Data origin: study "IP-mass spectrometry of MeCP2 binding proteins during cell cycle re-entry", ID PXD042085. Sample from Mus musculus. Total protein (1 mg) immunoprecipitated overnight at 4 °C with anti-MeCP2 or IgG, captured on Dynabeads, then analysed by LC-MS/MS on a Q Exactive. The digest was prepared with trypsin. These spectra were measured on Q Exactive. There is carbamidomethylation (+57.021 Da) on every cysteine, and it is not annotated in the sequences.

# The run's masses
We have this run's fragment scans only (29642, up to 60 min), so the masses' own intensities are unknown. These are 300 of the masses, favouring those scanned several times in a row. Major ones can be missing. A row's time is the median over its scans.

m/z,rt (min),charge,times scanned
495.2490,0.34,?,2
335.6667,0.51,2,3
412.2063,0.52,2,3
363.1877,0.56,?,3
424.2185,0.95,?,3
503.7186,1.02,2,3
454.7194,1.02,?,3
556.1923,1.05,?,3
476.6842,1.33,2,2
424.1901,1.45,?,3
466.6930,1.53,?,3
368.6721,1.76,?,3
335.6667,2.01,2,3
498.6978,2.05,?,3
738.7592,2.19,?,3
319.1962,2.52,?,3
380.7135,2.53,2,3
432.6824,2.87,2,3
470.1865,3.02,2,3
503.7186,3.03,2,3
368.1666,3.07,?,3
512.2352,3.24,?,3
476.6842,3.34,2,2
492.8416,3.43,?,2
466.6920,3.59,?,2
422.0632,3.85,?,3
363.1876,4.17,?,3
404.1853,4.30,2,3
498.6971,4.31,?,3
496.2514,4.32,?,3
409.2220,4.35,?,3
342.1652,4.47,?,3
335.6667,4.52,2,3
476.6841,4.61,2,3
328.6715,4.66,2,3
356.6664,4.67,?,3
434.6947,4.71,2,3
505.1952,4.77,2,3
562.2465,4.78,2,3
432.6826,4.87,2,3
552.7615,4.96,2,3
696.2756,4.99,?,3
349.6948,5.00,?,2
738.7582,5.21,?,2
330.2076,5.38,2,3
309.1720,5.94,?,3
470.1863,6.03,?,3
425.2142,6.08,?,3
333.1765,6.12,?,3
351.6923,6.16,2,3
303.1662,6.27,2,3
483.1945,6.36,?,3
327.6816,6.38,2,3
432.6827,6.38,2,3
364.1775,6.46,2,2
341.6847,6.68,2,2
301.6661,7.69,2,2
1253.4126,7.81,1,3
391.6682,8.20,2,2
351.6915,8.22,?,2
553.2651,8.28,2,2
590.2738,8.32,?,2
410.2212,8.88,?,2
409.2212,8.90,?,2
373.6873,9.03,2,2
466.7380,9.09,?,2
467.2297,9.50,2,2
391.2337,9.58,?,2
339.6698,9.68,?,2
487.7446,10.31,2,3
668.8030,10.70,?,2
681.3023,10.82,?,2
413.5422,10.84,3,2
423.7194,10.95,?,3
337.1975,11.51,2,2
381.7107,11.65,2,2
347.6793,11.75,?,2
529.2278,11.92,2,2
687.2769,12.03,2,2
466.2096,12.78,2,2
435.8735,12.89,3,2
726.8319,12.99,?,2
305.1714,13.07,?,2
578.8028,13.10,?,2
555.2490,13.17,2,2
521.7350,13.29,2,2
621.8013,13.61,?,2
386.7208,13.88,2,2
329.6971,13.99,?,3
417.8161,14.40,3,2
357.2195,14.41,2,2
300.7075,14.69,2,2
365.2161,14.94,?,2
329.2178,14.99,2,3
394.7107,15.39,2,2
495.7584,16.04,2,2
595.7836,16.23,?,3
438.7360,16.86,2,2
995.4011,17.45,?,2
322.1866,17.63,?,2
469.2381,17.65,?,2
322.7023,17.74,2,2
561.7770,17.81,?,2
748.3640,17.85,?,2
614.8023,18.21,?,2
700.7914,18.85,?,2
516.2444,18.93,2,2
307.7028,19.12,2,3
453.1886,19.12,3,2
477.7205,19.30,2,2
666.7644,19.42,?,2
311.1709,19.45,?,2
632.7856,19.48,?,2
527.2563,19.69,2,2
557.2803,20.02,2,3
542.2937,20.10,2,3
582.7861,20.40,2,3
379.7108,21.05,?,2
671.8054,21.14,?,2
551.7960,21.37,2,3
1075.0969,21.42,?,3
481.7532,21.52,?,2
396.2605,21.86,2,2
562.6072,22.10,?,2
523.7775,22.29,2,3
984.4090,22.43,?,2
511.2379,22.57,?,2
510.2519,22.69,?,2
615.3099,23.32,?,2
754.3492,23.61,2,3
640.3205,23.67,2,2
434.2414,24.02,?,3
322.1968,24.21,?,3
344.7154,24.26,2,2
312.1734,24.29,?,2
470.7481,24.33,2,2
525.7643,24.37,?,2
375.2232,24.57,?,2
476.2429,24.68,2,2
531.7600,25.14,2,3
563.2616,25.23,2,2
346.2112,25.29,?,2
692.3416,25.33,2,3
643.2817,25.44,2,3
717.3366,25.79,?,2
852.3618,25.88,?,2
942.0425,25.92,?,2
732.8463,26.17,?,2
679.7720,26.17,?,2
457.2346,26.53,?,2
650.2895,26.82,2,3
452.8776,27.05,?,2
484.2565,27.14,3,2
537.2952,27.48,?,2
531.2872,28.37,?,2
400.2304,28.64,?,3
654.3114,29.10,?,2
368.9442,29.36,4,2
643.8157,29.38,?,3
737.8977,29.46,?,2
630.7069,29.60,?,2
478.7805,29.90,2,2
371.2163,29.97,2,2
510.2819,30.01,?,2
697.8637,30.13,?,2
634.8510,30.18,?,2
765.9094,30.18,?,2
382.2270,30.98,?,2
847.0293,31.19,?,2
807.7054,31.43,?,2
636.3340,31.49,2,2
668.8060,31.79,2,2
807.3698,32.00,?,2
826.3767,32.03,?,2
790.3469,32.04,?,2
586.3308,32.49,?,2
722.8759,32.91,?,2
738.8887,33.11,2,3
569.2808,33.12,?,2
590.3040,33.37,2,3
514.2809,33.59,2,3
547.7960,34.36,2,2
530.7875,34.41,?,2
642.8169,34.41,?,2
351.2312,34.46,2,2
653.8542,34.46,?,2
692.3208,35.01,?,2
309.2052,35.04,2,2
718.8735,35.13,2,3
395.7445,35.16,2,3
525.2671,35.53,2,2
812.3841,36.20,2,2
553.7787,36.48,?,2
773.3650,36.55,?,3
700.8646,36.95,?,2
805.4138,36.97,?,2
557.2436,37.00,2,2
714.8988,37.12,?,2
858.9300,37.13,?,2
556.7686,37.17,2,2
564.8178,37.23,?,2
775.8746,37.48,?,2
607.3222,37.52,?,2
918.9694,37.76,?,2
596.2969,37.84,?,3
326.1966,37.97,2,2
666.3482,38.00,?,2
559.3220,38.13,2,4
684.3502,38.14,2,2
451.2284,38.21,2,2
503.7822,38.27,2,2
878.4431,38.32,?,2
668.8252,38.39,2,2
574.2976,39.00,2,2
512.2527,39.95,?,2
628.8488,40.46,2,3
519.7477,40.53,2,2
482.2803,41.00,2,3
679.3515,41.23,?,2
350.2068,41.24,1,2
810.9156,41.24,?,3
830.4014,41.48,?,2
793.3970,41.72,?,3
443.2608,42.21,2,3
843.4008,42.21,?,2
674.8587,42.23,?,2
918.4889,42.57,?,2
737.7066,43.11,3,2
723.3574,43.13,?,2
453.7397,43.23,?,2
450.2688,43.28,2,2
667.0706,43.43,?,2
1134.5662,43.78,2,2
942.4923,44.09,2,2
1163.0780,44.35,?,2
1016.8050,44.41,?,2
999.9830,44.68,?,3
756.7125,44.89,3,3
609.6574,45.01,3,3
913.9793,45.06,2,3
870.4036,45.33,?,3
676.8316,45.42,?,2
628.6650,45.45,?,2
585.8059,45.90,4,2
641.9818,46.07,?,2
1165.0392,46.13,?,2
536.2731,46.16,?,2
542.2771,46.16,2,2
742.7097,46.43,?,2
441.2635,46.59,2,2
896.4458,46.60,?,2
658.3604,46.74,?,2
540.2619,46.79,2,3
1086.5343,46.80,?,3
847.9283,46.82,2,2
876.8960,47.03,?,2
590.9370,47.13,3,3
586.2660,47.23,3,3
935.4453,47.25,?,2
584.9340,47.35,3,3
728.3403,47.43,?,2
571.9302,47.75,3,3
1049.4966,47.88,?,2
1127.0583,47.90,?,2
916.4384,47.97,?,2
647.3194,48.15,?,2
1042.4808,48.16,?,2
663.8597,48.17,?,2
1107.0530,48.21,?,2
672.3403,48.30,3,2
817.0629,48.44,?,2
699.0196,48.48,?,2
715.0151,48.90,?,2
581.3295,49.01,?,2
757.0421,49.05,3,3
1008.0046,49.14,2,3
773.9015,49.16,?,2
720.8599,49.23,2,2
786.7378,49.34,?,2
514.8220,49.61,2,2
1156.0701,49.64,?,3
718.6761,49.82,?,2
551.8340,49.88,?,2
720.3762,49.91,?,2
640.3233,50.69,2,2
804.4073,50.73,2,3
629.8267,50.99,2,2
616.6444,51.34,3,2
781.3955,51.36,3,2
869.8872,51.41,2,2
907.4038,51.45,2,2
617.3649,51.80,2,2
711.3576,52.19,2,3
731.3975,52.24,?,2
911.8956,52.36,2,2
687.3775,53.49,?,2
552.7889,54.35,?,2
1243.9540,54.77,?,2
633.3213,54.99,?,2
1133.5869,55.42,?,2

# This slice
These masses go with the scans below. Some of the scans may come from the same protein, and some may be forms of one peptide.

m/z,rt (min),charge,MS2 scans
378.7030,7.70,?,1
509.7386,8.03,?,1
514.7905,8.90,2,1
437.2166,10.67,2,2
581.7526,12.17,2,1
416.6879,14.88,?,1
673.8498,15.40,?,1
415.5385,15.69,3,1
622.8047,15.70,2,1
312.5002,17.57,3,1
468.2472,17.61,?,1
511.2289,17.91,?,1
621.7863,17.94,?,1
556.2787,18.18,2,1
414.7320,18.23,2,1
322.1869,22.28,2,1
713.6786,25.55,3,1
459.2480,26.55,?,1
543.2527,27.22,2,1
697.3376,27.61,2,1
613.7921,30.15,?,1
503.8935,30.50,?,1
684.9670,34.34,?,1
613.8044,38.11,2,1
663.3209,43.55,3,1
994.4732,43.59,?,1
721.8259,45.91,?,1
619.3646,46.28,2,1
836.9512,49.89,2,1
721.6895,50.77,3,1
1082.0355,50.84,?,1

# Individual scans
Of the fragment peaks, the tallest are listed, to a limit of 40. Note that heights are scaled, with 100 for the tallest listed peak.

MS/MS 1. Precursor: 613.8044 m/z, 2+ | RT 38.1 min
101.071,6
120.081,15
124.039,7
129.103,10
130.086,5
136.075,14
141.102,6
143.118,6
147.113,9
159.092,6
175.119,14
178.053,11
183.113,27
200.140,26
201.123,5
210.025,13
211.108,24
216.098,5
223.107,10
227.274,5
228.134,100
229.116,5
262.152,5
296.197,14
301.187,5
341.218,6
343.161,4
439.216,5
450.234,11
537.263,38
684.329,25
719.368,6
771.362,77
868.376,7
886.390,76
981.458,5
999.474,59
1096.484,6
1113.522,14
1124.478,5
Leading candidate: LNLDSFSSTSR (prob. 0.99)
Source protein: Protein transport protein Sec16A (Sec16a, E9QAT4)
Assigned peaks: 120.081 -> imm(F); 175.119 -> y1; 200.140 -> a2; 201.123 -> LD-CO internal; 211.108 -> b2-NH3; 228.134 -> b2; 229.116 -> LD internal; 262.152 -> y2; 341.218 -> b3; 343.161 -> NLD internal; 439.216 -> b4-NH3; 450.234 -> y4; 537.263 -> y5; 684.329 -> y6; 771.362 -> y7; 868.376 -> y8-H2O; 886.390 -> y8; 981.458 -> y9-H2O; 999.474 -> y9; 1096.484 -> y10-NH3; 1113.522 -> y10

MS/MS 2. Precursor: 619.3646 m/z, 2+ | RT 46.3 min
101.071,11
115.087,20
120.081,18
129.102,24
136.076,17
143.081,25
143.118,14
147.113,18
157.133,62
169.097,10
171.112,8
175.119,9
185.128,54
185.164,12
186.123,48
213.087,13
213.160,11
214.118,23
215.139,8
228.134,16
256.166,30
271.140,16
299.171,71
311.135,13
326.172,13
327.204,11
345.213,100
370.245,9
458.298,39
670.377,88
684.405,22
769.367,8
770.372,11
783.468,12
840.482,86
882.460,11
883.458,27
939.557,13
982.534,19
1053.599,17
Leading candidate: ALNVGLPDLPTK (prob. 0.90)
Source protein: Trinucleotide repeat-containing gene 6B protein (Tnrc6b, Q8BKI2)
Assigned peaks: 129.102 -> y1-H2O; 143.118 -> GL-CO internal; 147.113 -> y1; 157.133 -> a2; 171.112 -> GL internal; 185.128 -> b2; 186.123 -> NV-CO internal; 213.087 -> PD internal; 214.118 -> NV internal; 228.134 -> LN internal; 271.140 -> NVG internal; 299.171 -> b3; 326.172 -> LPD internal; 327.204 -> y3-H2O; 345.213 -> y3; 458.298 -> y4; 670.377 -> y6; 783.468 -> y7; 840.482 -> y8; 939.557 -> y9; 1053.599 -> y10

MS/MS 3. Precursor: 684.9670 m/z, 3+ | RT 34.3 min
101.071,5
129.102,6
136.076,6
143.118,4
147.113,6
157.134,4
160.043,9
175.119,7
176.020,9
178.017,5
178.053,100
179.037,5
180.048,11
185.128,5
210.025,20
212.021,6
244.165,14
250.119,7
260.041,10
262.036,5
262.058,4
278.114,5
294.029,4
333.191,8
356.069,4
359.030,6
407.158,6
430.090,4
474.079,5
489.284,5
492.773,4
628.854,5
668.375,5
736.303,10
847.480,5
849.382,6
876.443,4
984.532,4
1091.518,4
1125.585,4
Leading candidate: GSQCQAASSGNECNLGVWK (prob. 0.60); or something unlisted (prob. 0.40)
Source protein: Trinucleotide repeat-containing gene 6B protein (Tnrc6b, Q8BKI2), if the peptide is right
Assigned peaks: 101.071 -> imm(Q); 129.102 -> y1-H2O; 147.113 -> y1; 333.191 -> y2; 489.284 -> y4; 876.443 -> y7

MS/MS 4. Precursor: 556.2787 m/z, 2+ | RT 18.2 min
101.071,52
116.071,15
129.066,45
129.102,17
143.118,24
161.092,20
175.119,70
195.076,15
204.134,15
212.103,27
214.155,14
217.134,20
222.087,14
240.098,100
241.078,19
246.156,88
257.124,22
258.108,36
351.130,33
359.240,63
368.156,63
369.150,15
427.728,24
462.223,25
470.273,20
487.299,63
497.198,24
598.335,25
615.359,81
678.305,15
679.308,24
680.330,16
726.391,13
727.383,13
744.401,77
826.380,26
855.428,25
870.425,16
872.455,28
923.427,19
Leading candidate: [-17.0265]-QQQEQQLAR (prob. 0.99)
Source protein: Trinucleotide repeat-containing gene 6B protein (Tnrc6b, Q8BKI2)
Assigned peaks: 101.071 -> imm(Q); 175.119 -> y1; 212.103 -> a2; 222.087 -> b2-H2O; 240.098 -> b2; 246.156 -> y2; 257.124 -> QQ internal; 258.108 -> QE internal; 351.130 -> b3-NH3; 359.240 -> y3; 368.156 -> b3; 427.728 -> y7-H2O²⁺; 470.273 -> y4-NH3; 487.299 -> y4; 497.198 -> b4; 598.335 -> y5-NH3; 615.359 -> y5; 726.391 -> y6-H2O; 744.401 -> y6; 855.428 -> y7-NH3; 872.455 -> y7

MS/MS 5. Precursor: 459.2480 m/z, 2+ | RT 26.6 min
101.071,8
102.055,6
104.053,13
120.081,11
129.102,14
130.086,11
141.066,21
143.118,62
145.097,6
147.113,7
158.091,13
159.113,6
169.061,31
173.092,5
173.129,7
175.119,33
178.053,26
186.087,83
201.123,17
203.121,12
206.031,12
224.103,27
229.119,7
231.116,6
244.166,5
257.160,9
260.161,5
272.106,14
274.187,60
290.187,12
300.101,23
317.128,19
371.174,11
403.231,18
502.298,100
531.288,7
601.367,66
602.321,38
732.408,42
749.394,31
Leading candidate: ANMVVEVR (prob. 0.99)
Source protein: Protein transport protein Sec16A (Sec16a, E9QAT4)
Assigned peaks: 102.055 -> imm(E); 104.053 -> imm(M); 158.091 -> a2; 169.061 -> b2-NH3; 175.119 -> y1; 186.087 -> b2; 201.123 -> VE-CO internal; 203.121 -> MV-CO internal; 229.119 -> VE internal; 231.116 -> MV internal; 257.160 -> y2-NH3; 274.187 -> y2; 300.101 -> b3-NH3; 317.128 -> b3; 403.231 -> y3; 502.298 -> y4; 601.367 -> y5; 732.408 -> y6

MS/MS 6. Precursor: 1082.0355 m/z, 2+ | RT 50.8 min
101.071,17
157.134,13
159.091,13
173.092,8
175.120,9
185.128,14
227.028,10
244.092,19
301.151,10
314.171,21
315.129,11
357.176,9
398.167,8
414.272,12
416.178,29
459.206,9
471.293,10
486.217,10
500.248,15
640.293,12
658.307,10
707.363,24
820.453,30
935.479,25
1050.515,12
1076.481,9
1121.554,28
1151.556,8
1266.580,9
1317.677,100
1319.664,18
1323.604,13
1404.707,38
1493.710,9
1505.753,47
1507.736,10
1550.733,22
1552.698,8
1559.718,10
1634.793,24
Leading candidate: TAQDLETSPVWDLGSSSLTR (prob. 0.99)
Source protein: Protein transport protein Sec16A (Sec16a, E9QAT4)
Assigned peaks: 101.071 -> imm(Q); 159.091 -> imm(W); 173.092 -> b2; 175.120 -> y1; 244.092 -> QD internal; 301.151 -> b3; 315.129 -> AQD internal; 357.176 -> QDL internal; 398.167 -> b4-H2O; 416.178 -> b4; 459.206 -> DLET internal; 486.217 -> QDLE internal; 640.293 -> b6-H2O; 658.307 -> b6; 707.363 -> y7; 820.453 -> y8; 935.479 -> y9; 1121.554 -> y10; 1317.677 -> y12; 1404.707 -> y13; 1505.753 -> y14; 1634.793 -> y15

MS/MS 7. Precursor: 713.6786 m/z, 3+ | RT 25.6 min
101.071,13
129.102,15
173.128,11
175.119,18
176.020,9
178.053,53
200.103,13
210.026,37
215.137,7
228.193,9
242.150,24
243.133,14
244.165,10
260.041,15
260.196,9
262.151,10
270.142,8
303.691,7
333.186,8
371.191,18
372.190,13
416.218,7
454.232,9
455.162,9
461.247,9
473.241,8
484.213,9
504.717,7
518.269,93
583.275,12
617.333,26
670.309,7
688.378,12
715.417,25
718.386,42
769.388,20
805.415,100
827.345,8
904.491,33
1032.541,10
Leading candidate: GALETESSSSSAQVSTVGQASR (prob. 0.99)
Source protein: Trinucleotide repeat-containing gene 6B protein (Tnrc6b, Q8BKI2)
Assigned peaks: 101.071 -> a2; 175.119 -> y1; 200.103 -> AQ internal; 215.137 -> LE-CO internal; 242.150 -> b3; 243.133 -> LE internal; 262.151 -> y2; 333.186 -> y3; 371.191 -> b4; 454.232 -> b5-H2O; 461.247 -> y4; 518.269 -> y5; 583.275 -> b6-H2O; 617.333 -> y6; 670.309 -> b7-H2O; 718.386 -> y7; 805.415 -> y8; 904.491 -> y9; 1032.541 -> y10

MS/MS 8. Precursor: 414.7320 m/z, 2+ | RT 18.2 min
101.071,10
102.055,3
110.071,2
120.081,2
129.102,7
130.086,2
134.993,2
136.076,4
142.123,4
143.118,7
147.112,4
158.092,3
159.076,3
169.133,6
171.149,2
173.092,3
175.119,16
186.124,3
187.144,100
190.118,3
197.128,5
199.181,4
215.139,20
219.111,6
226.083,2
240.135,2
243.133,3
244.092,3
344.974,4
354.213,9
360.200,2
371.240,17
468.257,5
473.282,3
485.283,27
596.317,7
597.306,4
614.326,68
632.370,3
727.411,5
Leading candidate: TLENPVR (prob. 0.99)
Source protein: Protein transport protein Sec16A (Sec16a, E9QAT4)
Assigned peaks: 102.055 -> imm(E); 158.092 -> y1-NH3; 175.119 -> y1; 187.144 -> a2; 197.128 -> b2-H2O; 215.139 -> b2; 226.083 -> EN-H2O internal; 243.133 -> LE internal; 244.092 -> EN internal; 354.213 -> y3-NH3; 371.240 -> y3; 468.257 -> y4-NH3; 485.283 -> y4; 596.317 -> y5-H2O; 614.326 -> y5; 727.411 -> y6

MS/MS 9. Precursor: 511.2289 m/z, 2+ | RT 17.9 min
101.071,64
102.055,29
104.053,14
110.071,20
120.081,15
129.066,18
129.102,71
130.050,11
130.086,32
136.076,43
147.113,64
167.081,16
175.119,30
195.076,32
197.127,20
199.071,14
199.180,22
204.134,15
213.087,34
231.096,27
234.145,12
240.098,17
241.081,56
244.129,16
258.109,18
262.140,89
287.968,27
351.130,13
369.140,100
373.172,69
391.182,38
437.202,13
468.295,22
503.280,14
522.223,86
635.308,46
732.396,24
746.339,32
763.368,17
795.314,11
Leading candidate: EEQLMEDK (prob. 0.99)
Source protein: Trinucleotide repeat-containing gene 6B protein (Tnrc6b, Q8BKI2)
Assigned peaks: 101.071 -> imm(Q); 102.055 -> a1; 104.053 -> imm(M); 129.102 -> y1-H2O; 130.086 -> y1-NH3; 147.113 -> y1; 231.096 -> a2; 240.098 -> EQ-H2O internal; 241.081 -> b2-H2O; 244.129 -> y2-H2O; 258.109 -> EQ internal; 262.140 -> y2; 369.140 -> b3-H2O; 373.172 -> y3-H2O; 391.182 -> y3; 522.223 -> y4; 635.308 -> y5; 746.339 -> y6-NH3; 763.368 -> y6

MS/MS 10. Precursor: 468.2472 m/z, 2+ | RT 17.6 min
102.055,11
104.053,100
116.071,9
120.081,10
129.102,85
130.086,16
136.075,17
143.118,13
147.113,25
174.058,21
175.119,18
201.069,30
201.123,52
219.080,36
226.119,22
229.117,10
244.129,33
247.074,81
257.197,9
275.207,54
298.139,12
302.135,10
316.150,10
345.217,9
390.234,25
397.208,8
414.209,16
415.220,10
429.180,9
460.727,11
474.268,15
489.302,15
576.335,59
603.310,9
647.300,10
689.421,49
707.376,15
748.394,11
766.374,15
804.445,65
Leading candidate: MDLSVDKK (prob. 0.99)
Source protein: Trinucleotide repeat-containing gene 6B protein (Tnrc6b, Q8BKI2)
Assigned peaks: 104.053 -> imm(M); 129.102 -> y1-H2O; 130.086 -> y1-NH3; 147.113 -> y1; 201.123 -> LS internal; 219.080 -> a2; 229.117 -> DL internal; 244.129 -> DK internal; 247.074 -> b2; 257.197 -> y2-H2O; 275.207 -> y2; 298.139 -> DLS-H2O internal; 302.135 -> SVD internal; 316.150 -> DLS internal; 390.234 -> y3; 415.220 -> DLSV internal; 429.180 -> b4-H2O; 489.302 -> y4; 576.335 -> y5; 689.421 -> y6; 804.445 -> y7

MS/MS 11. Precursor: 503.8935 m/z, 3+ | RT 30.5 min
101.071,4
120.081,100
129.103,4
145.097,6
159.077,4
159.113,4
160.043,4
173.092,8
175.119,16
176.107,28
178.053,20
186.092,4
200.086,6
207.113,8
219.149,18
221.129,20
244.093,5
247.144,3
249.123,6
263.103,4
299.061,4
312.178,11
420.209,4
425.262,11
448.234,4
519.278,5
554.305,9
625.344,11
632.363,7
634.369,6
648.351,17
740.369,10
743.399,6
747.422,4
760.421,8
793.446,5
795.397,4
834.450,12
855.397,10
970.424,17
Leading candidate: FTGSFDDDAEIHR (prob. 0.99)
Source protein: Protein transport protein Sec16A (Sec16a, E9QAT4)
Assigned peaks: 120.081 -> imm(F); 159.077 -> TG internal; 175.119 -> y1; 221.129 -> a2; 249.123 -> b2; 263.103 -> FD internal; 312.178 -> y2; 425.262 -> y3; 554.305 -> y4; 625.344 -> y5; 740.369 -> y6; 855.397 -> y7; 970.424 -> y8

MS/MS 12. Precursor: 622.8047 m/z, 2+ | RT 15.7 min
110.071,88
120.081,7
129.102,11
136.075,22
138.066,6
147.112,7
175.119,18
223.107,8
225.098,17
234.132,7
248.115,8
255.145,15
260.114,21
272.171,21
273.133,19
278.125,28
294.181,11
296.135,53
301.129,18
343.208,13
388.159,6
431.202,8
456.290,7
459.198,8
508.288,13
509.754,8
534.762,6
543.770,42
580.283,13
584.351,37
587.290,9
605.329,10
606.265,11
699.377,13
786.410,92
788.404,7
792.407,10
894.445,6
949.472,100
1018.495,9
Leading candidate: ASHYSDQLAPR (prob. 0.99)
Source protein: Protein transport protein Sec16A (Sec16a, E9QAT4)
Assigned peaks: 110.071 -> imm(H); 136.075 -> imm(Y); 175.119 -> y1; 225.098 -> SH internal; 255.145 -> y2-NH3; 272.171 -> y2; 273.133 -> HY-CO internal; 278.125 -> b3-H2O; 296.135 -> b3; 301.129 -> HY internal; 343.208 -> y3; 388.159 -> SHY internal; 431.202 -> a4; 456.290 -> y4; 459.198 -> b4; 534.762 -> y9-H2O²⁺; 543.770 -> y9²⁺; 584.351 -> y5; 587.290 -> y10²⁺; 699.377 -> y6; 786.410 -> y7; 949.472 -> y8

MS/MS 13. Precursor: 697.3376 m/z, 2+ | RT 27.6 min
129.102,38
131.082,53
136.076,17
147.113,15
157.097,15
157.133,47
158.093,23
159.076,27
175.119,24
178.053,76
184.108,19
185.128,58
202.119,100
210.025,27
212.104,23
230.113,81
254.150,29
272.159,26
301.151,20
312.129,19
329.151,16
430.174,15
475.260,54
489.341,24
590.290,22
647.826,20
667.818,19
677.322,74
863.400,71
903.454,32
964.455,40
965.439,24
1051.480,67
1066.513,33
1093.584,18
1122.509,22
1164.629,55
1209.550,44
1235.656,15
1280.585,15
Leading candidate: IASASTWSDGGSVR (prob. 0.99)
Source protein: Trinucleotide repeat-containing gene 6B protein (Tnrc6b, Q8BKI2)
Assigned peaks: 131.082 -> AS-CO internal; 157.133 -> a2; 158.093 -> y1-NH3; 159.076 -> AS internal; 175.119 -> y1; 185.128 -> b2; 212.104 -> ASA-H2O internal; 230.113 -> ASA internal; 254.150 -> b3-H2O; 272.159 -> b3; 301.151 -> GGSV internal; 475.260 -> y5; 590.290 -> y6; 677.322 -> y7; 863.400 -> y8; 964.455 -> y9; 1051.480 -> y10; 1122.509 -> y11; 1209.550 -> y12; 1280.585 -> y13

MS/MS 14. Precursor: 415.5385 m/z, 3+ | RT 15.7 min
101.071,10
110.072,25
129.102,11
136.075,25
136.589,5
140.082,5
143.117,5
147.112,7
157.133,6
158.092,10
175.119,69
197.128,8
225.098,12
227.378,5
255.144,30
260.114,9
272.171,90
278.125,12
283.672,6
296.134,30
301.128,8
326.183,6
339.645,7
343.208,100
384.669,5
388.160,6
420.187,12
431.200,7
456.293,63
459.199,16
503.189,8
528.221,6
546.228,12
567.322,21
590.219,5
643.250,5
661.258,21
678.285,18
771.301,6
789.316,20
Same neutral mass as scan 12, at another charge and at about the same time. Recurring here: scan 12's b3, b4, y1, y2, y3 and y4.
Leading candidate: ASHYSDQLAPR (prob. 0.99)
Source protein: Protein transport protein Sec16A (Sec16a, E9QAT4)
Assigned peaks: 101.071 -> imm(Q); 110.072 -> imm(H); 136.075 -> imm(Y); 136.589 -> y2²⁺; 158.092 -> y1-NH3; 175.119 -> y1; 225.098 -> SH internal; 255.144 -> y2-NH3; 272.171 -> y2; 278.125 -> b3-H2O; 296.134 -> b3; 301.128 -> HY internal; 326.183 -> y3-NH3; 343.208 -> y3; 388.160 -> SHY internal; 431.200 -> a4; 456.293 -> y4; 459.199 -> b4; 503.189 -> HYSD internal; 528.221 -> b5-H2O; 546.228 -> b5; 567.322 -> y5-NH3; 643.250 -> b6-H2O; 661.258 -> b6; 771.301 -> b7-H2O; 789.316 -> b7

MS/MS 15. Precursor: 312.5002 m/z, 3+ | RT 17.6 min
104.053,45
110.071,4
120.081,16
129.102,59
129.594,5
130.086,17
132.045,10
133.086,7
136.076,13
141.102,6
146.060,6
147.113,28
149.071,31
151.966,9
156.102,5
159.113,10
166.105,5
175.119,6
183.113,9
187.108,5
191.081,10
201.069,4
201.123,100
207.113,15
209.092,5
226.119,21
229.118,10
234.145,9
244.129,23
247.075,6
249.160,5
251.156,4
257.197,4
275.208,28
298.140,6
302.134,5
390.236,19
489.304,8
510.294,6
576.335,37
Same neutral mass as scan 10, in a different charge state and at about the same time. The peaks in common include scan 10's b2, y1, y2, y3, y4 and y5.
Leading candidate: MDLSVDKK (prob. 0.99)
Source protein: Trinucleotide repeat-containing gene 6B protein (Tnrc6b, Q8BKI2)
Assigned peaks: 104.053 -> imm(M); 129.102 -> y1-H2O; 129.594 -> y2-NH3²⁺; 130.086 -> y1-NH3; 147.113 -> y1; 187.108 -> y3-NH3²⁺; 247.075 -> b2; 257.197 -> y2-H2O; 275.208 -> y2; 302.134 -> SVD internal; 390.236 -> y3; 489.304 -> y4; 576.335 -> y5

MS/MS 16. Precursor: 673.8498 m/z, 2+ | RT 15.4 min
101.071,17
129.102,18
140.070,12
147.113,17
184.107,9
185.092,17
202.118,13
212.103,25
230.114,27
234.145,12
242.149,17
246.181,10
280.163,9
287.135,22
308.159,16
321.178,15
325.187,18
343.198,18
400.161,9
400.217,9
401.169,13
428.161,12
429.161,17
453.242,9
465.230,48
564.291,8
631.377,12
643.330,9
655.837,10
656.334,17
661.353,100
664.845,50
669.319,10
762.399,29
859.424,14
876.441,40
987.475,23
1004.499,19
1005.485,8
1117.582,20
Leading candidate: QTLQNTPVGSSSK (prob. 0.99)
Source protein: Protein transport protein Sec16A (Sec16a, E9QAT4)
Assigned peaks: 101.071 -> a1; 129.102 -> y1-H2O; 147.113 -> y1; 202.118 -> a2; 212.103 -> b2-H2O; 230.114 -> b2; 234.145 -> y2; 242.149 -> LQ internal; 321.178 -> y3; 325.187 -> b3-H2O; 343.198 -> b3; 453.242 -> b4-H2O; 465.230 -> y5; 661.353 -> y7; 664.845 -> p-H2O²⁺; 669.319 -> b6-NH3; 762.399 -> y8; 859.424 -> y9-NH3; 876.441 -> y9; 987.475 -> y10-NH3; 1004.499 -> y10; 1117.582 -> y11

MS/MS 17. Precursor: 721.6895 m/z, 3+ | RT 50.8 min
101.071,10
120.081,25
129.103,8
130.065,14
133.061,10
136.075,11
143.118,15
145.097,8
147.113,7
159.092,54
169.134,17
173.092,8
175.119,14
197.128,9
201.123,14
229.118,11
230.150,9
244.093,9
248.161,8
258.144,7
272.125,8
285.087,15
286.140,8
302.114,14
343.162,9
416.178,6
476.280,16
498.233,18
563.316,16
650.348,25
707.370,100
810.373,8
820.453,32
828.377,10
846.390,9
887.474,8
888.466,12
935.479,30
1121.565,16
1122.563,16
Same neutral mass as scan 6, at another charge and at about the same time. Shared peaks include scan 6's b2, b4, y1, y7, y8, y9 and y10.
Leading candidate: TAQDLETSPVWDLGSSSLTR (prob. 0.99)
Source protein: Protein transport protein Sec16A (Sec16a, E9QAT4)
Assigned peaks: 101.071 -> imm(Q); 145.097 -> a2; 159.092 -> imm(W); 169.134 -> PV-CO internal; 173.092 -> b2; 175.119 -> y1; 197.128 -> PV internal; 201.123 -> SL internal; 229.118 -> DL internal; 244.093 -> QD internal; 258.144 -> LGS internal; 286.140 -> TSP internal; 302.114 -> WD internal; 416.178 -> b4; 476.280 -> y4; 498.233 -> PVWD internal; 563.316 -> y5; 650.348 -> y6; 707.370 -> y7; 820.453 -> y8; 828.377 -> b8-H2O; 846.390 -> b8; 935.479 -> y9; 1121.565 -> y10; 1122.563 -> y10 iso1

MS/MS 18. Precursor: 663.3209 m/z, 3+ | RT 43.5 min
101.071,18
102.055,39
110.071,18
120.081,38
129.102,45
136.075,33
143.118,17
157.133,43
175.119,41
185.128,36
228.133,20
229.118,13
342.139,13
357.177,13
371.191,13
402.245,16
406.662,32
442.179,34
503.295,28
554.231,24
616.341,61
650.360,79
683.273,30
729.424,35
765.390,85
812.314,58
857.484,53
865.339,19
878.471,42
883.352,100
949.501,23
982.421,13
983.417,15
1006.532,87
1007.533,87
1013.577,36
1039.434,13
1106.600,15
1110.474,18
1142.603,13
Leading candidate: HSSNQEEAVGALDFTLNR (prob. 0.99)
Source protein: Protein transport protein Sec16A (Sec16a, E9QAT4)
Assigned peaks: 101.071 -> imm(Q); 102.055 -> imm(E); 110.071 -> imm(H); 120.081 -> imm(F); 157.133 -> AL-CO internal; 175.119 -> y1; 185.128 -> AL internal; 228.133 -> LN internal; 229.118 -> LD internal; 342.139 -> b6²⁺; 357.177 -> EAVG internal; 402.245 -> y3; 406.662 -> b7²⁺; 442.179 -> b8²⁺; 503.295 -> y4; 554.231 -> b5; 650.360 -> y5; 683.273 -> b6; 765.390 -> y6; 812.314 -> b7; 865.339 -> b8-H2O; 878.471 -> y7; 883.352 -> b8; 949.501 -> y8; 982.421 -> b9; 983.417 -> b9 iso1; 1006.532 -> y9; 1007.533 -> y9 iso1; 1039.434 -> b10; 1110.474 -> b11

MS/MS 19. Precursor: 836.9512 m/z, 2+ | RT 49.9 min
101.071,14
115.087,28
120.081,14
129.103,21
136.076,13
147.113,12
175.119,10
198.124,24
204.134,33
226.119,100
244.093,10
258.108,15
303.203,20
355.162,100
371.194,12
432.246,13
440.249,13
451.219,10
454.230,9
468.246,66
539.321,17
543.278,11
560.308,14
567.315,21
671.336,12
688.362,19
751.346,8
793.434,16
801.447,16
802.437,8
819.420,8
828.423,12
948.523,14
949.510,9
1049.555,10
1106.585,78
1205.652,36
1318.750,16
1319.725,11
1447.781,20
Leading candidate: PQELVGTFIQQEVGK (prob. 0.99)
Source protein: Protein transport protein Sec16A (Sec16a, E9QAT4)
Assigned peaks: 101.071 -> imm(Q); 120.081 -> imm(F); 129.103 -> y1-H2O; 147.113 -> y1; 198.124 -> a2; 204.134 -> y2; 226.119 -> b2; 258.108 -> QE internal; 303.203 -> y3; 355.162 -> b3; 371.194 -> QEL internal; 432.246 -> y4; 440.249 -> a4; 451.219 -> b4-NH3; 468.246 -> b4; 539.321 -> a5; 543.278 -> y5-NH3; 560.308 -> y5; 567.315 -> b5; 671.336 -> y6-NH3; 688.362 -> y6; 801.447 -> y7; 948.523 -> y8; 1049.555 -> y9; 1106.585 -> y10; 1205.652 -> y11; 1318.750 -> y12; 1447.781 -> y13

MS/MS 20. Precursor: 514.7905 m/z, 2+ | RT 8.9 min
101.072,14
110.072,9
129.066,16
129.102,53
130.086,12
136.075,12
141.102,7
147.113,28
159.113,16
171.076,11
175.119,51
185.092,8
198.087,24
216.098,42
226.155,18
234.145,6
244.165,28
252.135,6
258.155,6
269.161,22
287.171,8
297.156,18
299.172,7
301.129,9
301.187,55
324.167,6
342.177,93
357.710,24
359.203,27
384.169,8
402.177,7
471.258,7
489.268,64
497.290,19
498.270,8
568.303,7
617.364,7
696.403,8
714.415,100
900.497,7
Leading candidate: GASVPKPTGSK (prob. 0.99)
Source protein: Trinucleotide repeat-containing gene 6B protein (Tnrc6b, Q8BKI2)
Assigned peaks: 101.072 -> a2; 129.066 -> b2; 129.102 -> y1-H2O; 130.086 -> y1-NH3; 147.113 -> y1; 198.087 -> b3-H2O; 216.098 -> b3; 226.155 -> PK internal; 234.145 -> y2; 297.156 -> b4-H2O; 357.710 -> y7²⁺; 471.258 -> y5-H2O; 489.268 -> y5; 617.364 -> y6; 696.403 -> y7-H2O; 714.415 -> y7

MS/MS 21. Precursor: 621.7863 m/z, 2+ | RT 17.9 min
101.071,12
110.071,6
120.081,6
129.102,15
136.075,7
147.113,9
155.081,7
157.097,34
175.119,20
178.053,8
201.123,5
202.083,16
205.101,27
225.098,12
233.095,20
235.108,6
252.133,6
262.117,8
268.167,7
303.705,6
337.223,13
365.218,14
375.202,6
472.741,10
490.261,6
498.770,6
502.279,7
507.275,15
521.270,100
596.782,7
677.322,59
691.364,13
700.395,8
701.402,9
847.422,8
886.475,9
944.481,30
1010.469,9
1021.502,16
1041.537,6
Leading candidate: TMATM[+15.9949]GDTLASK (prob. 0.90)
Source protein: Protein transport protein Sec16A (Sec16a, E9QAT4)
Assigned peaks: 129.102 -> y1-H2O; 147.113 -> y1; 205.101 -> a2; 233.095 -> b2; 502.279 -> y5-NH3; 691.364 -> y7; 1010.469 -> y10

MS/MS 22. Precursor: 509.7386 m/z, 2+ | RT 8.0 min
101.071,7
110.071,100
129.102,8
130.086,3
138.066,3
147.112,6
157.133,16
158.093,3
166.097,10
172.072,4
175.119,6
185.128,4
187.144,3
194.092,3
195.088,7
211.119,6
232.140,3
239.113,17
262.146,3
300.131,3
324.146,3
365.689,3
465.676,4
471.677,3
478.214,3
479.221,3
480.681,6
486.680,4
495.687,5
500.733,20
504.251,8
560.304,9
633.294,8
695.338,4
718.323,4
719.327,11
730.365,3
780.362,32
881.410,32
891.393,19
Leading candidate: HTFEQNSR (prob. 0.99)
Source protein: Protein transport protein Sec16A (Sec16a, E9QAT4)
Assigned peaks: 101.071 -> imm(Q); 110.071 -> imm(H); 158.093 -> y1-NH3; 175.119 -> y1; 211.119 -> a2; 239.113 -> b2; 500.733 -> p-H2O²⁺; 504.251 -> y4; 633.294 -> y5; 780.362 -> y6; 881.410 -> y7

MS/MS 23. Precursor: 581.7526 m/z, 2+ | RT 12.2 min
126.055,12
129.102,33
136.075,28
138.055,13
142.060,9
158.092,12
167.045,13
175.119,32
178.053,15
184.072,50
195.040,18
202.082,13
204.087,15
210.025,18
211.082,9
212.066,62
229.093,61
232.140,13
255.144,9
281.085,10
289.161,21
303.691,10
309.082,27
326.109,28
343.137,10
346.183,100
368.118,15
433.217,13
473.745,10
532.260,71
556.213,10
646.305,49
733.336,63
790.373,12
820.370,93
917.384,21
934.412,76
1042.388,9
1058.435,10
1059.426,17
Leading candidate: NNNSSNWGGGR (prob. 0.99)
Source protein: Trinucleotide repeat-containing gene 6B protein (Tnrc6b, Q8BKI2)
Assigned peaks: 158.092 -> y1-NH3; 175.119 -> y1; 184.072 -> NS-H2O internal; 202.082 -> NS internal; 211.082 -> b2-H2O; 212.066 -> b2-NH3; 229.093 -> b2; 232.140 -> y2; 289.161 -> y3; 326.109 -> b3-NH3; 343.137 -> b3; 346.183 -> y4; 532.260 -> y5; 646.305 -> y6; 733.336 -> y7; 820.370 -> y8; 917.384 -> y9-NH3; 934.412 -> y9

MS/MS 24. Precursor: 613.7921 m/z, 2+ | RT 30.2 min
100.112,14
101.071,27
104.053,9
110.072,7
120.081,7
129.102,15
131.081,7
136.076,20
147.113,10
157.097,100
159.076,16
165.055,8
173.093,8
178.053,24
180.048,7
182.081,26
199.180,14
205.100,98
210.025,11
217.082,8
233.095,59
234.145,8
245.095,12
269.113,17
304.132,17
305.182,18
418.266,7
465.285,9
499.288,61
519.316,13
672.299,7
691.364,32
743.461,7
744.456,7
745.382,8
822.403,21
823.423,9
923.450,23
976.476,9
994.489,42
Compared with scan 21, the neutral mass is about 15.99 Da lighter. Recurring here: that scan's b2, y1 and y7. Moved by the same mass: scan 21's y10 to 994.489.
Leading candidate: TMATMGDTLASK (prob. 0.99)
Source protein: Protein transport protein Sec16A (Sec16a, E9QAT4)
Assigned peaks: 104.053 -> imm(M); 129.102 -> y1-H2O; 131.081 -> AS-CO internal; 147.113 -> y1; 159.076 -> AS internal; 173.093 -> AT internal; 205.100 -> a2; 217.082 -> DT internal; 233.095 -> b2; 234.145 -> y2; 304.132 -> b3; 305.182 -> y3; 418.266 -> y4; 519.316 -> y5; 691.364 -> y7; 822.403 -> y8; 923.450 -> y9; 976.476 -> y10-H2O; 994.489 -> y10

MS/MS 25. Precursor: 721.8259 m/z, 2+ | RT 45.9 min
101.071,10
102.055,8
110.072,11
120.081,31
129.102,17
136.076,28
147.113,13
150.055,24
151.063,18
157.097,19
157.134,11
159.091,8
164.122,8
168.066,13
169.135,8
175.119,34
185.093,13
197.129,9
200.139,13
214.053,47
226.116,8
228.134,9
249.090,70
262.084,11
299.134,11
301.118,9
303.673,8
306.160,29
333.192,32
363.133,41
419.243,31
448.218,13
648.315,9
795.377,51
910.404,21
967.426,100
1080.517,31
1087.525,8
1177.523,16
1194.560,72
Leading candidate: TM[+15.9949]NLGDFNDIMR (prob. 0.99)
Source protein: Trinucleotide repeat-containing gene 6B protein (Tnrc6b, Q8BKI2)
Assigned peaks: 120.081 -> imm(F); 175.119 -> y1; 185.093 -> b2-CH4SO; 200.139 -> NL-CO internal; 228.134 -> NL internal; 249.090 -> b2; 262.084 -> M[+15.9949]N internal; 299.134 -> b3-CH4SO; 306.160 -> y2; 363.133 -> b3; 419.243 -> y3; 648.315 -> y5; 795.377 -> y6; 910.404 -> y7; 967.426 -> y8; 1080.517 -> y9; 1177.523 -> y10-NH3; 1194.560 -> y10

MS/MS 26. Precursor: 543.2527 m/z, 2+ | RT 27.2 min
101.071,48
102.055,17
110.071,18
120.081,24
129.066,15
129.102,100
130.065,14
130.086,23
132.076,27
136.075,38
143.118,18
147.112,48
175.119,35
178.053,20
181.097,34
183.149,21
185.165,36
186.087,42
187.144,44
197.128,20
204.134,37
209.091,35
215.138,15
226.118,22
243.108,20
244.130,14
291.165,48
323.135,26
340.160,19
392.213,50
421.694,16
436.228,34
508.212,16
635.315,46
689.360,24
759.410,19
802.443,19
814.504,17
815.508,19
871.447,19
Leading candidate: [-17.0265]-QPNQGWTSGK (prob. 0.99)
Source protein: Trinucleotide repeat-containing gene 6B protein (Tnrc6b, Q8BKI2)
Assigned peaks: 101.071 -> imm(Q); 129.102 -> y1-H2O; 130.086 -> y1-NH3; 147.112 -> y1; 181.097 -> a2; 204.134 -> y2; 209.091 -> b2; 291.165 -> y3; 323.135 -> b3; 340.160 -> PNQ internal; 392.213 -> y4; 508.212 -> b5; 635.315 -> y6

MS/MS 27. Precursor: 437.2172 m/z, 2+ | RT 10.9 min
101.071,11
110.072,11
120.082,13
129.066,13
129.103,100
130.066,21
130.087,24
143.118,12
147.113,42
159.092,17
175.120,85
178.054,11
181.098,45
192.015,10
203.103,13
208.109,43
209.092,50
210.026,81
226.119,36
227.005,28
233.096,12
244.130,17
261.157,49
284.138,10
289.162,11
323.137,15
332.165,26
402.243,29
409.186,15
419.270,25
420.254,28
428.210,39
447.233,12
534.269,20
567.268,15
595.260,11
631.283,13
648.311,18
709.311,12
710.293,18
Leading candidate: QPNSWNK (prob. 0.90)
Source protein: Trinucleotide repeat-containing gene 6B protein (Tnrc6b, Q8BKI2)
Assigned peaks: 101.071 -> a1; 129.103 -> y1-H2O; 130.087 -> y1-NH3; 147.113 -> y1; 159.092 -> imm(W); 208.109 -> b2-H2O; 209.092 -> b2-NH3; 226.119 -> b2; 244.130 -> y2-NH3; 261.157 -> y2; 323.137 -> b3-NH3; 409.186 -> b4-H2O; 428.210 -> p-H2O²⁺; 447.233 -> y3; 534.269 -> y4; 595.260 -> b5-H2O; 631.283 -> y5-NH3; 648.311 -> y5; 709.311 -> b6-H2O; 710.293 -> b6-NH3

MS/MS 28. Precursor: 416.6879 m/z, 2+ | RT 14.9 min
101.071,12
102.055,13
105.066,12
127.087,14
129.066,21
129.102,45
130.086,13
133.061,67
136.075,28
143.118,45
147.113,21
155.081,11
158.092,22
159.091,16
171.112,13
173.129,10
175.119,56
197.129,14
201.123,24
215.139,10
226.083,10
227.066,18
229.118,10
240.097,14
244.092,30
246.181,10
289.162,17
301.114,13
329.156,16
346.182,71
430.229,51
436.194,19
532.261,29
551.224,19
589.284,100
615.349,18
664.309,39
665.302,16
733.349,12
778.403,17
Leading candidate: DQGWGGGR (prob. 0.98)
Source protein: Trinucleotide repeat-containing gene 6B protein (Tnrc6b, Q8BKI2)
Assigned peaks: 101.071 -> imm(Q); 158.092 -> y1-NH3; 159.091 -> imm(W); 175.119 -> y1; 226.083 -> b2-H2O; 227.066 -> b2-NH3; 244.092 -> b2; 289.162 -> y3; 301.114 -> b3; 329.156 -> y4-NH3; 346.182 -> y4; 532.261 -> y5; 589.284 -> y6

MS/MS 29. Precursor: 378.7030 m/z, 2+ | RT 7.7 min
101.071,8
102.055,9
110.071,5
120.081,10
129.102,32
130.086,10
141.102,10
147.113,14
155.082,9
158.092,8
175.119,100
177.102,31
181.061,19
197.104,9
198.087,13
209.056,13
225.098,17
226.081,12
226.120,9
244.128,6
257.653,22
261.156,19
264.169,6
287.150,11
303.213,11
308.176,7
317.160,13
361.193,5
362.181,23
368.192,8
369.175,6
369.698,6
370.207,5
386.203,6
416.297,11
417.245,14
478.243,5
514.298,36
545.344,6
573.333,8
Leading candidate: QNPGVNK (prob. 0.95)
Source protein: Protein transport protein Sec16A (Sec16a, E9QAT4)
Assigned peaks: 101.071 -> a1; 129.102 -> y1-H2O; 130.086 -> y1-NH3; 147.113 -> y1; 225.098 -> b2-H2O; 226.081 -> b2-NH3; 244.128 -> y2-NH3; 257.653 -> y5²⁺; 261.156 -> y2; 368.192 -> NPGV internal; 369.698 -> p-H2O²⁺; 417.245 -> y4; 478.243 -> b5-H2O; 514.298 -> y5

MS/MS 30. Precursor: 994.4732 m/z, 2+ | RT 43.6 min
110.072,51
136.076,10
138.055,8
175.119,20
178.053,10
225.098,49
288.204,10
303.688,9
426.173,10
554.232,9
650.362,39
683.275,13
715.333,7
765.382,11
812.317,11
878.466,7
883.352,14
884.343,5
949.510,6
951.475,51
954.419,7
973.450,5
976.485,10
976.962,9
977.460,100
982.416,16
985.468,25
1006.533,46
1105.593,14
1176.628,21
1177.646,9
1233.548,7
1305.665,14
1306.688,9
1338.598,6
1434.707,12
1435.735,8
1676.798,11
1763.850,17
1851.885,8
Same neutral mass as scan 18, in a different charge state and at about the same time. Shared peaks include scan 18's b8, b9, y1, y5, y6, y7, y8 and y9.
Leading candidate: HSSNQEEAVGALDFTLNR (prob. 0.99)
Source protein: Protein transport protein Sec16A (Sec16a, E9QAT4)
Assigned peaks: 110.072 -> imm(H); 175.119 -> y1; 225.098 -> b2; 426.173 -> b4; 554.232 -> b5; 650.362 -> y5; 683.275 -> b6; 765.382 -> y6; 812.317 -> b7; 878.466 -> y7; 883.352 -> b8; 949.510 -> y8; 954.419 -> a9; 982.416 -> b9; 985.468 -> p-H2O²⁺; 1006.533 -> y9; 1105.593 -> y10; 1176.628 -> y11; 1305.665 -> y12; 1338.598 -> b13; 1434.707 -> y13; 1676.798 -> y15; 1763.850 -> y16

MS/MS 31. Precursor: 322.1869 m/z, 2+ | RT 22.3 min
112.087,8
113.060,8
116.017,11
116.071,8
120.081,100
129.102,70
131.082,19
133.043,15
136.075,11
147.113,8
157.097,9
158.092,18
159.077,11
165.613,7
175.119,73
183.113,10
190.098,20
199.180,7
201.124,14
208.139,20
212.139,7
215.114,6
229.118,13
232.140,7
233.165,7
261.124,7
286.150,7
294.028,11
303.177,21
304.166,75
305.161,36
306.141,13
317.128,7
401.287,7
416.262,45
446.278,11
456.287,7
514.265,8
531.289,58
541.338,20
Leading candidate: unassigned

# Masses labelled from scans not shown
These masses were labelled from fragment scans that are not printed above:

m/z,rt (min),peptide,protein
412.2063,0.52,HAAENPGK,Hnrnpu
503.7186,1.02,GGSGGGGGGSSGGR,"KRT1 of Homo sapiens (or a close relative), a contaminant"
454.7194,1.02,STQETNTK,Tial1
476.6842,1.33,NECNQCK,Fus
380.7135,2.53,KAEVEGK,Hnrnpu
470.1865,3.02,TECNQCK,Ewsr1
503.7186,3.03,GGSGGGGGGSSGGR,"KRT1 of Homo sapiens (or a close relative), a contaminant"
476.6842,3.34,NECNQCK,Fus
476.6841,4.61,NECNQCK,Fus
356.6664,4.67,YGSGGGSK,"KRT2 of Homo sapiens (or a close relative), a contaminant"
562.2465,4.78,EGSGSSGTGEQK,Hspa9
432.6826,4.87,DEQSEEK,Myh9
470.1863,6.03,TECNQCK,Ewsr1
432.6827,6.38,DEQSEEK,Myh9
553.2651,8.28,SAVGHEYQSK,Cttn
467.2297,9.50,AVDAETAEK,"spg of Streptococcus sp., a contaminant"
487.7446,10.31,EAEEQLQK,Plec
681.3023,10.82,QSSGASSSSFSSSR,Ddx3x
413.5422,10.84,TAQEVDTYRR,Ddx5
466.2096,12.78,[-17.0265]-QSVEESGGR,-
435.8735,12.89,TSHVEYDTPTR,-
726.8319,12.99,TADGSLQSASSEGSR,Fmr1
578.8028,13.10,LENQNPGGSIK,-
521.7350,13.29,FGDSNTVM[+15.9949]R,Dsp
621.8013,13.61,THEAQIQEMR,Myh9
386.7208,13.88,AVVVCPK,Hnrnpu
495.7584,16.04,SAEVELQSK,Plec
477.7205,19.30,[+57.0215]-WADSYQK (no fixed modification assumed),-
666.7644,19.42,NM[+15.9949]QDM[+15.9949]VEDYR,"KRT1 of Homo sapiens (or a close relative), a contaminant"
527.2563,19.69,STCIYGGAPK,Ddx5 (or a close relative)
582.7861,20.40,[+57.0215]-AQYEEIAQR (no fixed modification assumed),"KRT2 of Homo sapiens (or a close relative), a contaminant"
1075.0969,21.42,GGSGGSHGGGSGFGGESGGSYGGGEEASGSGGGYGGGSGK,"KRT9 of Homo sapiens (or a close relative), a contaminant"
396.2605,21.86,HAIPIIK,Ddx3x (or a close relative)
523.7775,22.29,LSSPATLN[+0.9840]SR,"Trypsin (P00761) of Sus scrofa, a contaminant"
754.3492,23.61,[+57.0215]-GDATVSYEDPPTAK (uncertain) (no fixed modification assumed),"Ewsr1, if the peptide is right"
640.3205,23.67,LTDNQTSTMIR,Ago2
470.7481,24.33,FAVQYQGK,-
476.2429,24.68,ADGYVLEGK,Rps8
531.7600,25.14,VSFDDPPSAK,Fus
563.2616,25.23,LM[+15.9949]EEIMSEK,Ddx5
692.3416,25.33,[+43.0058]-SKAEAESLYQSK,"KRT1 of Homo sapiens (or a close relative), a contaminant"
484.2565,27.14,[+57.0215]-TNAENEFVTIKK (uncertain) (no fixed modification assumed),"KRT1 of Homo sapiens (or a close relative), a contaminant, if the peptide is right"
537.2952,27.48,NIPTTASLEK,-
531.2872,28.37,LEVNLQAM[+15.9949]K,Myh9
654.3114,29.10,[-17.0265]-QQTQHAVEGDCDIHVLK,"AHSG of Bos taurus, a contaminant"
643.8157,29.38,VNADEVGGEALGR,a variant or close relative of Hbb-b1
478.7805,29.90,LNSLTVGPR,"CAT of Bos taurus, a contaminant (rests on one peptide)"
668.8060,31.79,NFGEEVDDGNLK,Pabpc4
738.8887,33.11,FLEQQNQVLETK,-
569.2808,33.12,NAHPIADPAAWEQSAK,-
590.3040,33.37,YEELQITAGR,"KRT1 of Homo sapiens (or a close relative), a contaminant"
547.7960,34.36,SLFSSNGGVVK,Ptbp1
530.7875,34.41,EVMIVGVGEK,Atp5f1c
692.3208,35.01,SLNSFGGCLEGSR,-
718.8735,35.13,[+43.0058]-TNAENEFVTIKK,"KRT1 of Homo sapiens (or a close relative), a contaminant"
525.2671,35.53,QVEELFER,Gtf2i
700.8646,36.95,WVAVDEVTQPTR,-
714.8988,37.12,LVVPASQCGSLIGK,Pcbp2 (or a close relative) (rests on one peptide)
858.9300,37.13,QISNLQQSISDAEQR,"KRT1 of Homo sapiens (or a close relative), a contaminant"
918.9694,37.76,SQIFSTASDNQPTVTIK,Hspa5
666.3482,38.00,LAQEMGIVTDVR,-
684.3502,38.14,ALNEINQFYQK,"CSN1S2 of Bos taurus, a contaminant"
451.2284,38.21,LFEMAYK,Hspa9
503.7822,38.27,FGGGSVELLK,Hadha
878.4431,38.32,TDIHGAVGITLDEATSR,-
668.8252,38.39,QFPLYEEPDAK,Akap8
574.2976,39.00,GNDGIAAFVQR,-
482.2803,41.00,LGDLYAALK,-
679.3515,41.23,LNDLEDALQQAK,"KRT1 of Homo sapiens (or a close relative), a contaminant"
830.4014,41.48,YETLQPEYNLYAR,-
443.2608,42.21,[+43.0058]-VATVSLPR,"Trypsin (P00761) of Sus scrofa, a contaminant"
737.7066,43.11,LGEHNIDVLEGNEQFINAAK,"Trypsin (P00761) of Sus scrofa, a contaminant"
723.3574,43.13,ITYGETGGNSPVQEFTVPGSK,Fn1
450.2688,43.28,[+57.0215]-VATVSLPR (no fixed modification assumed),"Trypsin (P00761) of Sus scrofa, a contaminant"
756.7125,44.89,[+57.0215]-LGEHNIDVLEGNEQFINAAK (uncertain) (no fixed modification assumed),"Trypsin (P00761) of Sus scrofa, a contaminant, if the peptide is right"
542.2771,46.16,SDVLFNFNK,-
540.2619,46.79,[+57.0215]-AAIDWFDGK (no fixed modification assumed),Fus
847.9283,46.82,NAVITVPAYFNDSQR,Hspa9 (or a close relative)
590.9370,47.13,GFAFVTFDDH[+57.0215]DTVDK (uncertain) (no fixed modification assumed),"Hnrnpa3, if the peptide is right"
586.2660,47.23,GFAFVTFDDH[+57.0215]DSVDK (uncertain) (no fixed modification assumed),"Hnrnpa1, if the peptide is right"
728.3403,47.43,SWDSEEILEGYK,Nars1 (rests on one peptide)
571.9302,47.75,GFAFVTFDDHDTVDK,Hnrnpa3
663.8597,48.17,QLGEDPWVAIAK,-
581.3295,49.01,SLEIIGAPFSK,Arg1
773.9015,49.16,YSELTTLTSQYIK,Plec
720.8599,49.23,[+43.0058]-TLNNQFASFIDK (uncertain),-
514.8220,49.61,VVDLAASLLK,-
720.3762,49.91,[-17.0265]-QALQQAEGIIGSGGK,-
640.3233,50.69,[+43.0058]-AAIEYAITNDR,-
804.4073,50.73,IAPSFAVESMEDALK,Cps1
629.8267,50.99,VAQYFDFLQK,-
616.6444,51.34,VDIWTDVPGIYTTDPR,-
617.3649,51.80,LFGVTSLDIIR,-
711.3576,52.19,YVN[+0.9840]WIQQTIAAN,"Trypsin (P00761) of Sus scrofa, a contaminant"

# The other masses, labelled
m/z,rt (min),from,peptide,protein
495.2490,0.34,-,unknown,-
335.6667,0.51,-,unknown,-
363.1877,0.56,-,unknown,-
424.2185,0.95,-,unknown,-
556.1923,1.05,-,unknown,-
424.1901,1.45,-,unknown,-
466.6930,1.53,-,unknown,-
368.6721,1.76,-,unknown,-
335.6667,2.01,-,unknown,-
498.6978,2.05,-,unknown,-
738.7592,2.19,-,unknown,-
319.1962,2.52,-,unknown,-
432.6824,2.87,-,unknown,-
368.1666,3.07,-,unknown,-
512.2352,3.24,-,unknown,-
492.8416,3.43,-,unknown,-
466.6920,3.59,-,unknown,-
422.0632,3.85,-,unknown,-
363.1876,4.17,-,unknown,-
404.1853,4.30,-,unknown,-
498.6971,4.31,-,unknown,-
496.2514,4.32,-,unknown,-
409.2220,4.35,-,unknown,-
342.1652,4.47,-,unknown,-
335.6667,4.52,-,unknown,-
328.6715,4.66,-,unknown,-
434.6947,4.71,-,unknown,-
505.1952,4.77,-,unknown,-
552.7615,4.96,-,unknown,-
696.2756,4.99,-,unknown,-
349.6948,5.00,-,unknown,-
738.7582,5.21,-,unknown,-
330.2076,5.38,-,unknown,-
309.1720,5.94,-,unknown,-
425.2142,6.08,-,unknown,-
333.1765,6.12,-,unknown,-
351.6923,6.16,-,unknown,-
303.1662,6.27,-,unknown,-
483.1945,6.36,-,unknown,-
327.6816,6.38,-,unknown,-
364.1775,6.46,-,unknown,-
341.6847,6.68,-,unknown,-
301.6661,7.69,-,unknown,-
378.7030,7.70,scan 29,QNPGVNK,Sec16a
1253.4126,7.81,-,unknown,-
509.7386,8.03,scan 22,HTFEQNSR,Sec16a
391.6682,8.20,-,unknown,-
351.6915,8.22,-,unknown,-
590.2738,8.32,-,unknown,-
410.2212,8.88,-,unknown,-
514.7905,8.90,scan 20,GASVPKPTGSK,Tnrc6b
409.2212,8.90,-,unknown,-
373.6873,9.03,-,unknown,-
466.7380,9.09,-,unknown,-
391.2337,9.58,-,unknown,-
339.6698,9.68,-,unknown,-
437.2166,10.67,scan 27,QPNSWNK,Tnrc6b
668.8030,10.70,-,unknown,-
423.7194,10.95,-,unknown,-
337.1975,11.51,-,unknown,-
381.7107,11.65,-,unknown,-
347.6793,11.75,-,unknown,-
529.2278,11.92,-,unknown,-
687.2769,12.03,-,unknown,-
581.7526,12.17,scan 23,NNNSSNWGGGR,Tnrc6b
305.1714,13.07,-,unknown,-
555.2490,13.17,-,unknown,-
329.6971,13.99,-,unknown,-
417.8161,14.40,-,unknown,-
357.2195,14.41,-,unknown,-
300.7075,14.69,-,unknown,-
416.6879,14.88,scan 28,DQGWGGGR,Tnrc6b
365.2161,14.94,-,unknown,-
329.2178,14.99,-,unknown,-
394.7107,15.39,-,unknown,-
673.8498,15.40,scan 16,QTLQNTPVGSSSK,Sec16a
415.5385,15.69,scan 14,ASHYSDQLAPR,Sec16a
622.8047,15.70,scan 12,ASHYSDQLAPR,Sec16a
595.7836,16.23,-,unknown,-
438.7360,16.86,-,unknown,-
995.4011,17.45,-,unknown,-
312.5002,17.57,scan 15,MDLSVDKK,Tnrc6b
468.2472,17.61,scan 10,MDLSVDKK,Tnrc6b
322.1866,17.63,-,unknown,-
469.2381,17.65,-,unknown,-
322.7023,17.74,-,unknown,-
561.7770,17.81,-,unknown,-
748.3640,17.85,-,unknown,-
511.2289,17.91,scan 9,EEQLMEDK,Tnrc6b
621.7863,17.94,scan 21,TMATM[+15.9949]GDTLASK,Sec16a
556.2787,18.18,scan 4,[-17.0265]-QQQEQQLAR,Tnrc6b
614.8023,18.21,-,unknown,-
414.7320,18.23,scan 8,TLENPVR,Sec16a
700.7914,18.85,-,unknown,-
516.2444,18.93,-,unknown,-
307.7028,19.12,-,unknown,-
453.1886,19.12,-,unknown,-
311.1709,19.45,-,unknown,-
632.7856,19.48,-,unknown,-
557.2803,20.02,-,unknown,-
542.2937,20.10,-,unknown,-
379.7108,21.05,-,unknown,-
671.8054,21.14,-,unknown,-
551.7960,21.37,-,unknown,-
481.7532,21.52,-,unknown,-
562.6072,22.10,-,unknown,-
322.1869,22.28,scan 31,unknown,-
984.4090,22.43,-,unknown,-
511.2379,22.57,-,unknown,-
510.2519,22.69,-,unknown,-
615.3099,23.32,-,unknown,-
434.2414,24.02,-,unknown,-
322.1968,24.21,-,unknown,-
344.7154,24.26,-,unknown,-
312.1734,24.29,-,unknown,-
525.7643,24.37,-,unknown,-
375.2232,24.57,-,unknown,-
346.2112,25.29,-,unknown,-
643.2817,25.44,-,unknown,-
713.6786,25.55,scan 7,GALETESSSSSAQVSTVGQASR,Tnrc6b
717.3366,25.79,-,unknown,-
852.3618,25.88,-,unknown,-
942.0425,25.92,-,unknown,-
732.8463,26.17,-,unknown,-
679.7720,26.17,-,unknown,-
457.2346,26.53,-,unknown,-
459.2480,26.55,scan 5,ANMVVEVR,Sec16a
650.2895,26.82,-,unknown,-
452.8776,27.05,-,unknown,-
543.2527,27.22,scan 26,[-17.0265]-QPNQGWTSGK,Tnrc6b
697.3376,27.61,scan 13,IASASTWSDGGSVR,Tnrc6b
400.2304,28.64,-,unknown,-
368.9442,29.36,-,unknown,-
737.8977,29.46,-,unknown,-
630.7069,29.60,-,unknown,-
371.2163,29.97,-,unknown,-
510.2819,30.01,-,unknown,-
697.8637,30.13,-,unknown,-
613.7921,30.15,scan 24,TMATMGDTLASK,Sec16a
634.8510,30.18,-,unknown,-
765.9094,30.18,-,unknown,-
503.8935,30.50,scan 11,FTGSFDDDAEIHR,Sec16a
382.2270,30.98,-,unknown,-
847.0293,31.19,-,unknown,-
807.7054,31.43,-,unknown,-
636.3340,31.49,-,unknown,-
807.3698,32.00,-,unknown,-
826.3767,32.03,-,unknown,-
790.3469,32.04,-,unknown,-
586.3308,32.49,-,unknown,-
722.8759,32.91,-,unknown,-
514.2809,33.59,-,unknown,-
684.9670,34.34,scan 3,GSQCQAASSGNECNLGVWK (uncertain),"Tnrc6b, if the peptide is right"
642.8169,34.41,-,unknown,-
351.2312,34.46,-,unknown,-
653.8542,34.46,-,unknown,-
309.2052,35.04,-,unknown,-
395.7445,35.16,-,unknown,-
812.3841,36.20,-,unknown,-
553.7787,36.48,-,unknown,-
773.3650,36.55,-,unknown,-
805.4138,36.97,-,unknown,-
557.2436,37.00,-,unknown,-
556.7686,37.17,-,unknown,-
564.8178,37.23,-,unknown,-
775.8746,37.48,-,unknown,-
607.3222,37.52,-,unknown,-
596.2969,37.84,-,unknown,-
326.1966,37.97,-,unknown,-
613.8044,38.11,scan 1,LNLDSFSSTSR,Sec16a
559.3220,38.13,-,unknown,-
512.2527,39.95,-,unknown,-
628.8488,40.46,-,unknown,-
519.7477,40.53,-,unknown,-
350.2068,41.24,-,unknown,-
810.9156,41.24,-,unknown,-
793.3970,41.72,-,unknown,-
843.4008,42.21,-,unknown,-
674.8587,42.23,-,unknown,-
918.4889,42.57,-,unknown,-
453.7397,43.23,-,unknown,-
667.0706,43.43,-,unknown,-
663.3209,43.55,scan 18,HSSNQEEAVGALDFTLNR,Sec16a
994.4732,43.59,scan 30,HSSNQEEAVGALDFTLNR,Sec16a
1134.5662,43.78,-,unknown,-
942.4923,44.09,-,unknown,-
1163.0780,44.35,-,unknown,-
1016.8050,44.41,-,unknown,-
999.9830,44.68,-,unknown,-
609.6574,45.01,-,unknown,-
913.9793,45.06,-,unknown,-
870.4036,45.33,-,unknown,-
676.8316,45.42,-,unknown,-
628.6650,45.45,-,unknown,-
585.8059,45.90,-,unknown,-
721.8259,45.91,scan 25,TM[+15.9949]NLGDFNDIMR,Tnrc6b
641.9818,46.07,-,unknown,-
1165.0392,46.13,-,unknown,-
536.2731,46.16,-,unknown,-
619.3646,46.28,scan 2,ALNVGLPDLPTK,Tnrc6b
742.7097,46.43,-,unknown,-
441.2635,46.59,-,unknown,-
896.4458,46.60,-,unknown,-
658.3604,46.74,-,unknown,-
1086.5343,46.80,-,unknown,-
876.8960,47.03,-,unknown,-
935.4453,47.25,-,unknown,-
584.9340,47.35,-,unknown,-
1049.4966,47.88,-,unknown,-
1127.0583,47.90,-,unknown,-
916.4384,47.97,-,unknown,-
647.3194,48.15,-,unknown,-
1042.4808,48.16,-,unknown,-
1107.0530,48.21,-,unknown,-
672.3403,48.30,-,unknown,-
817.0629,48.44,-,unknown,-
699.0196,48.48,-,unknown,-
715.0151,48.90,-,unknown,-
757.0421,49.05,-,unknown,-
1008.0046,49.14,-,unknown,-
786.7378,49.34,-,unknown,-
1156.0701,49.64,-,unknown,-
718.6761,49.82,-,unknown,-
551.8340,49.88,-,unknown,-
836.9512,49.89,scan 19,PQELVGTFIQQEVGK,Sec16a
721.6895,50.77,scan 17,TAQDLETSPVWDLGSSSLTR,Sec16a
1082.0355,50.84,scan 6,TAQDLETSPVWDLGSSSLTR,Sec16a
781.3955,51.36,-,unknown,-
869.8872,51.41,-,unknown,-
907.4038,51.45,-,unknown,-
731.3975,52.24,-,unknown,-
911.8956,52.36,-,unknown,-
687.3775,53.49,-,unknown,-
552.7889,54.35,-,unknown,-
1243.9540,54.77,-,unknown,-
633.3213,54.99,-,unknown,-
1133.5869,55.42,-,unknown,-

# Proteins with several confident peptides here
- Scans 1, 5, 6, 8, 11, 12, 14, 16, 17, 18, 19, 21, 22, 24, 29 and 30: 12 peptides of Protein transport protein Sec16A (Sec16a, E9QAT4). These scans cover residues 59-71, 297-304, 316-322, 390-400, 561-575, 651-658, 1001-1025, 1241-1251, 1339-1351, 1737-1748 and 2079-2098 of its 2357 residues.
- Scans 2, 4, 7, 9, 10, 13, 15, 20, 23, 25, 26, 27 and 28: 12 peptides of Trinucleotide repeat-containing gene 6B protein (Tnrc6b, Q8BKI2). These scans cover residues 45-52, 360-381, 496-506, 740-750, 766-783, 849-855, 1117-1124, 1131-1142, 1281-1289, 1331-1342 and 1609-1622 of its 1810 residues. Scan 3 may belong here too.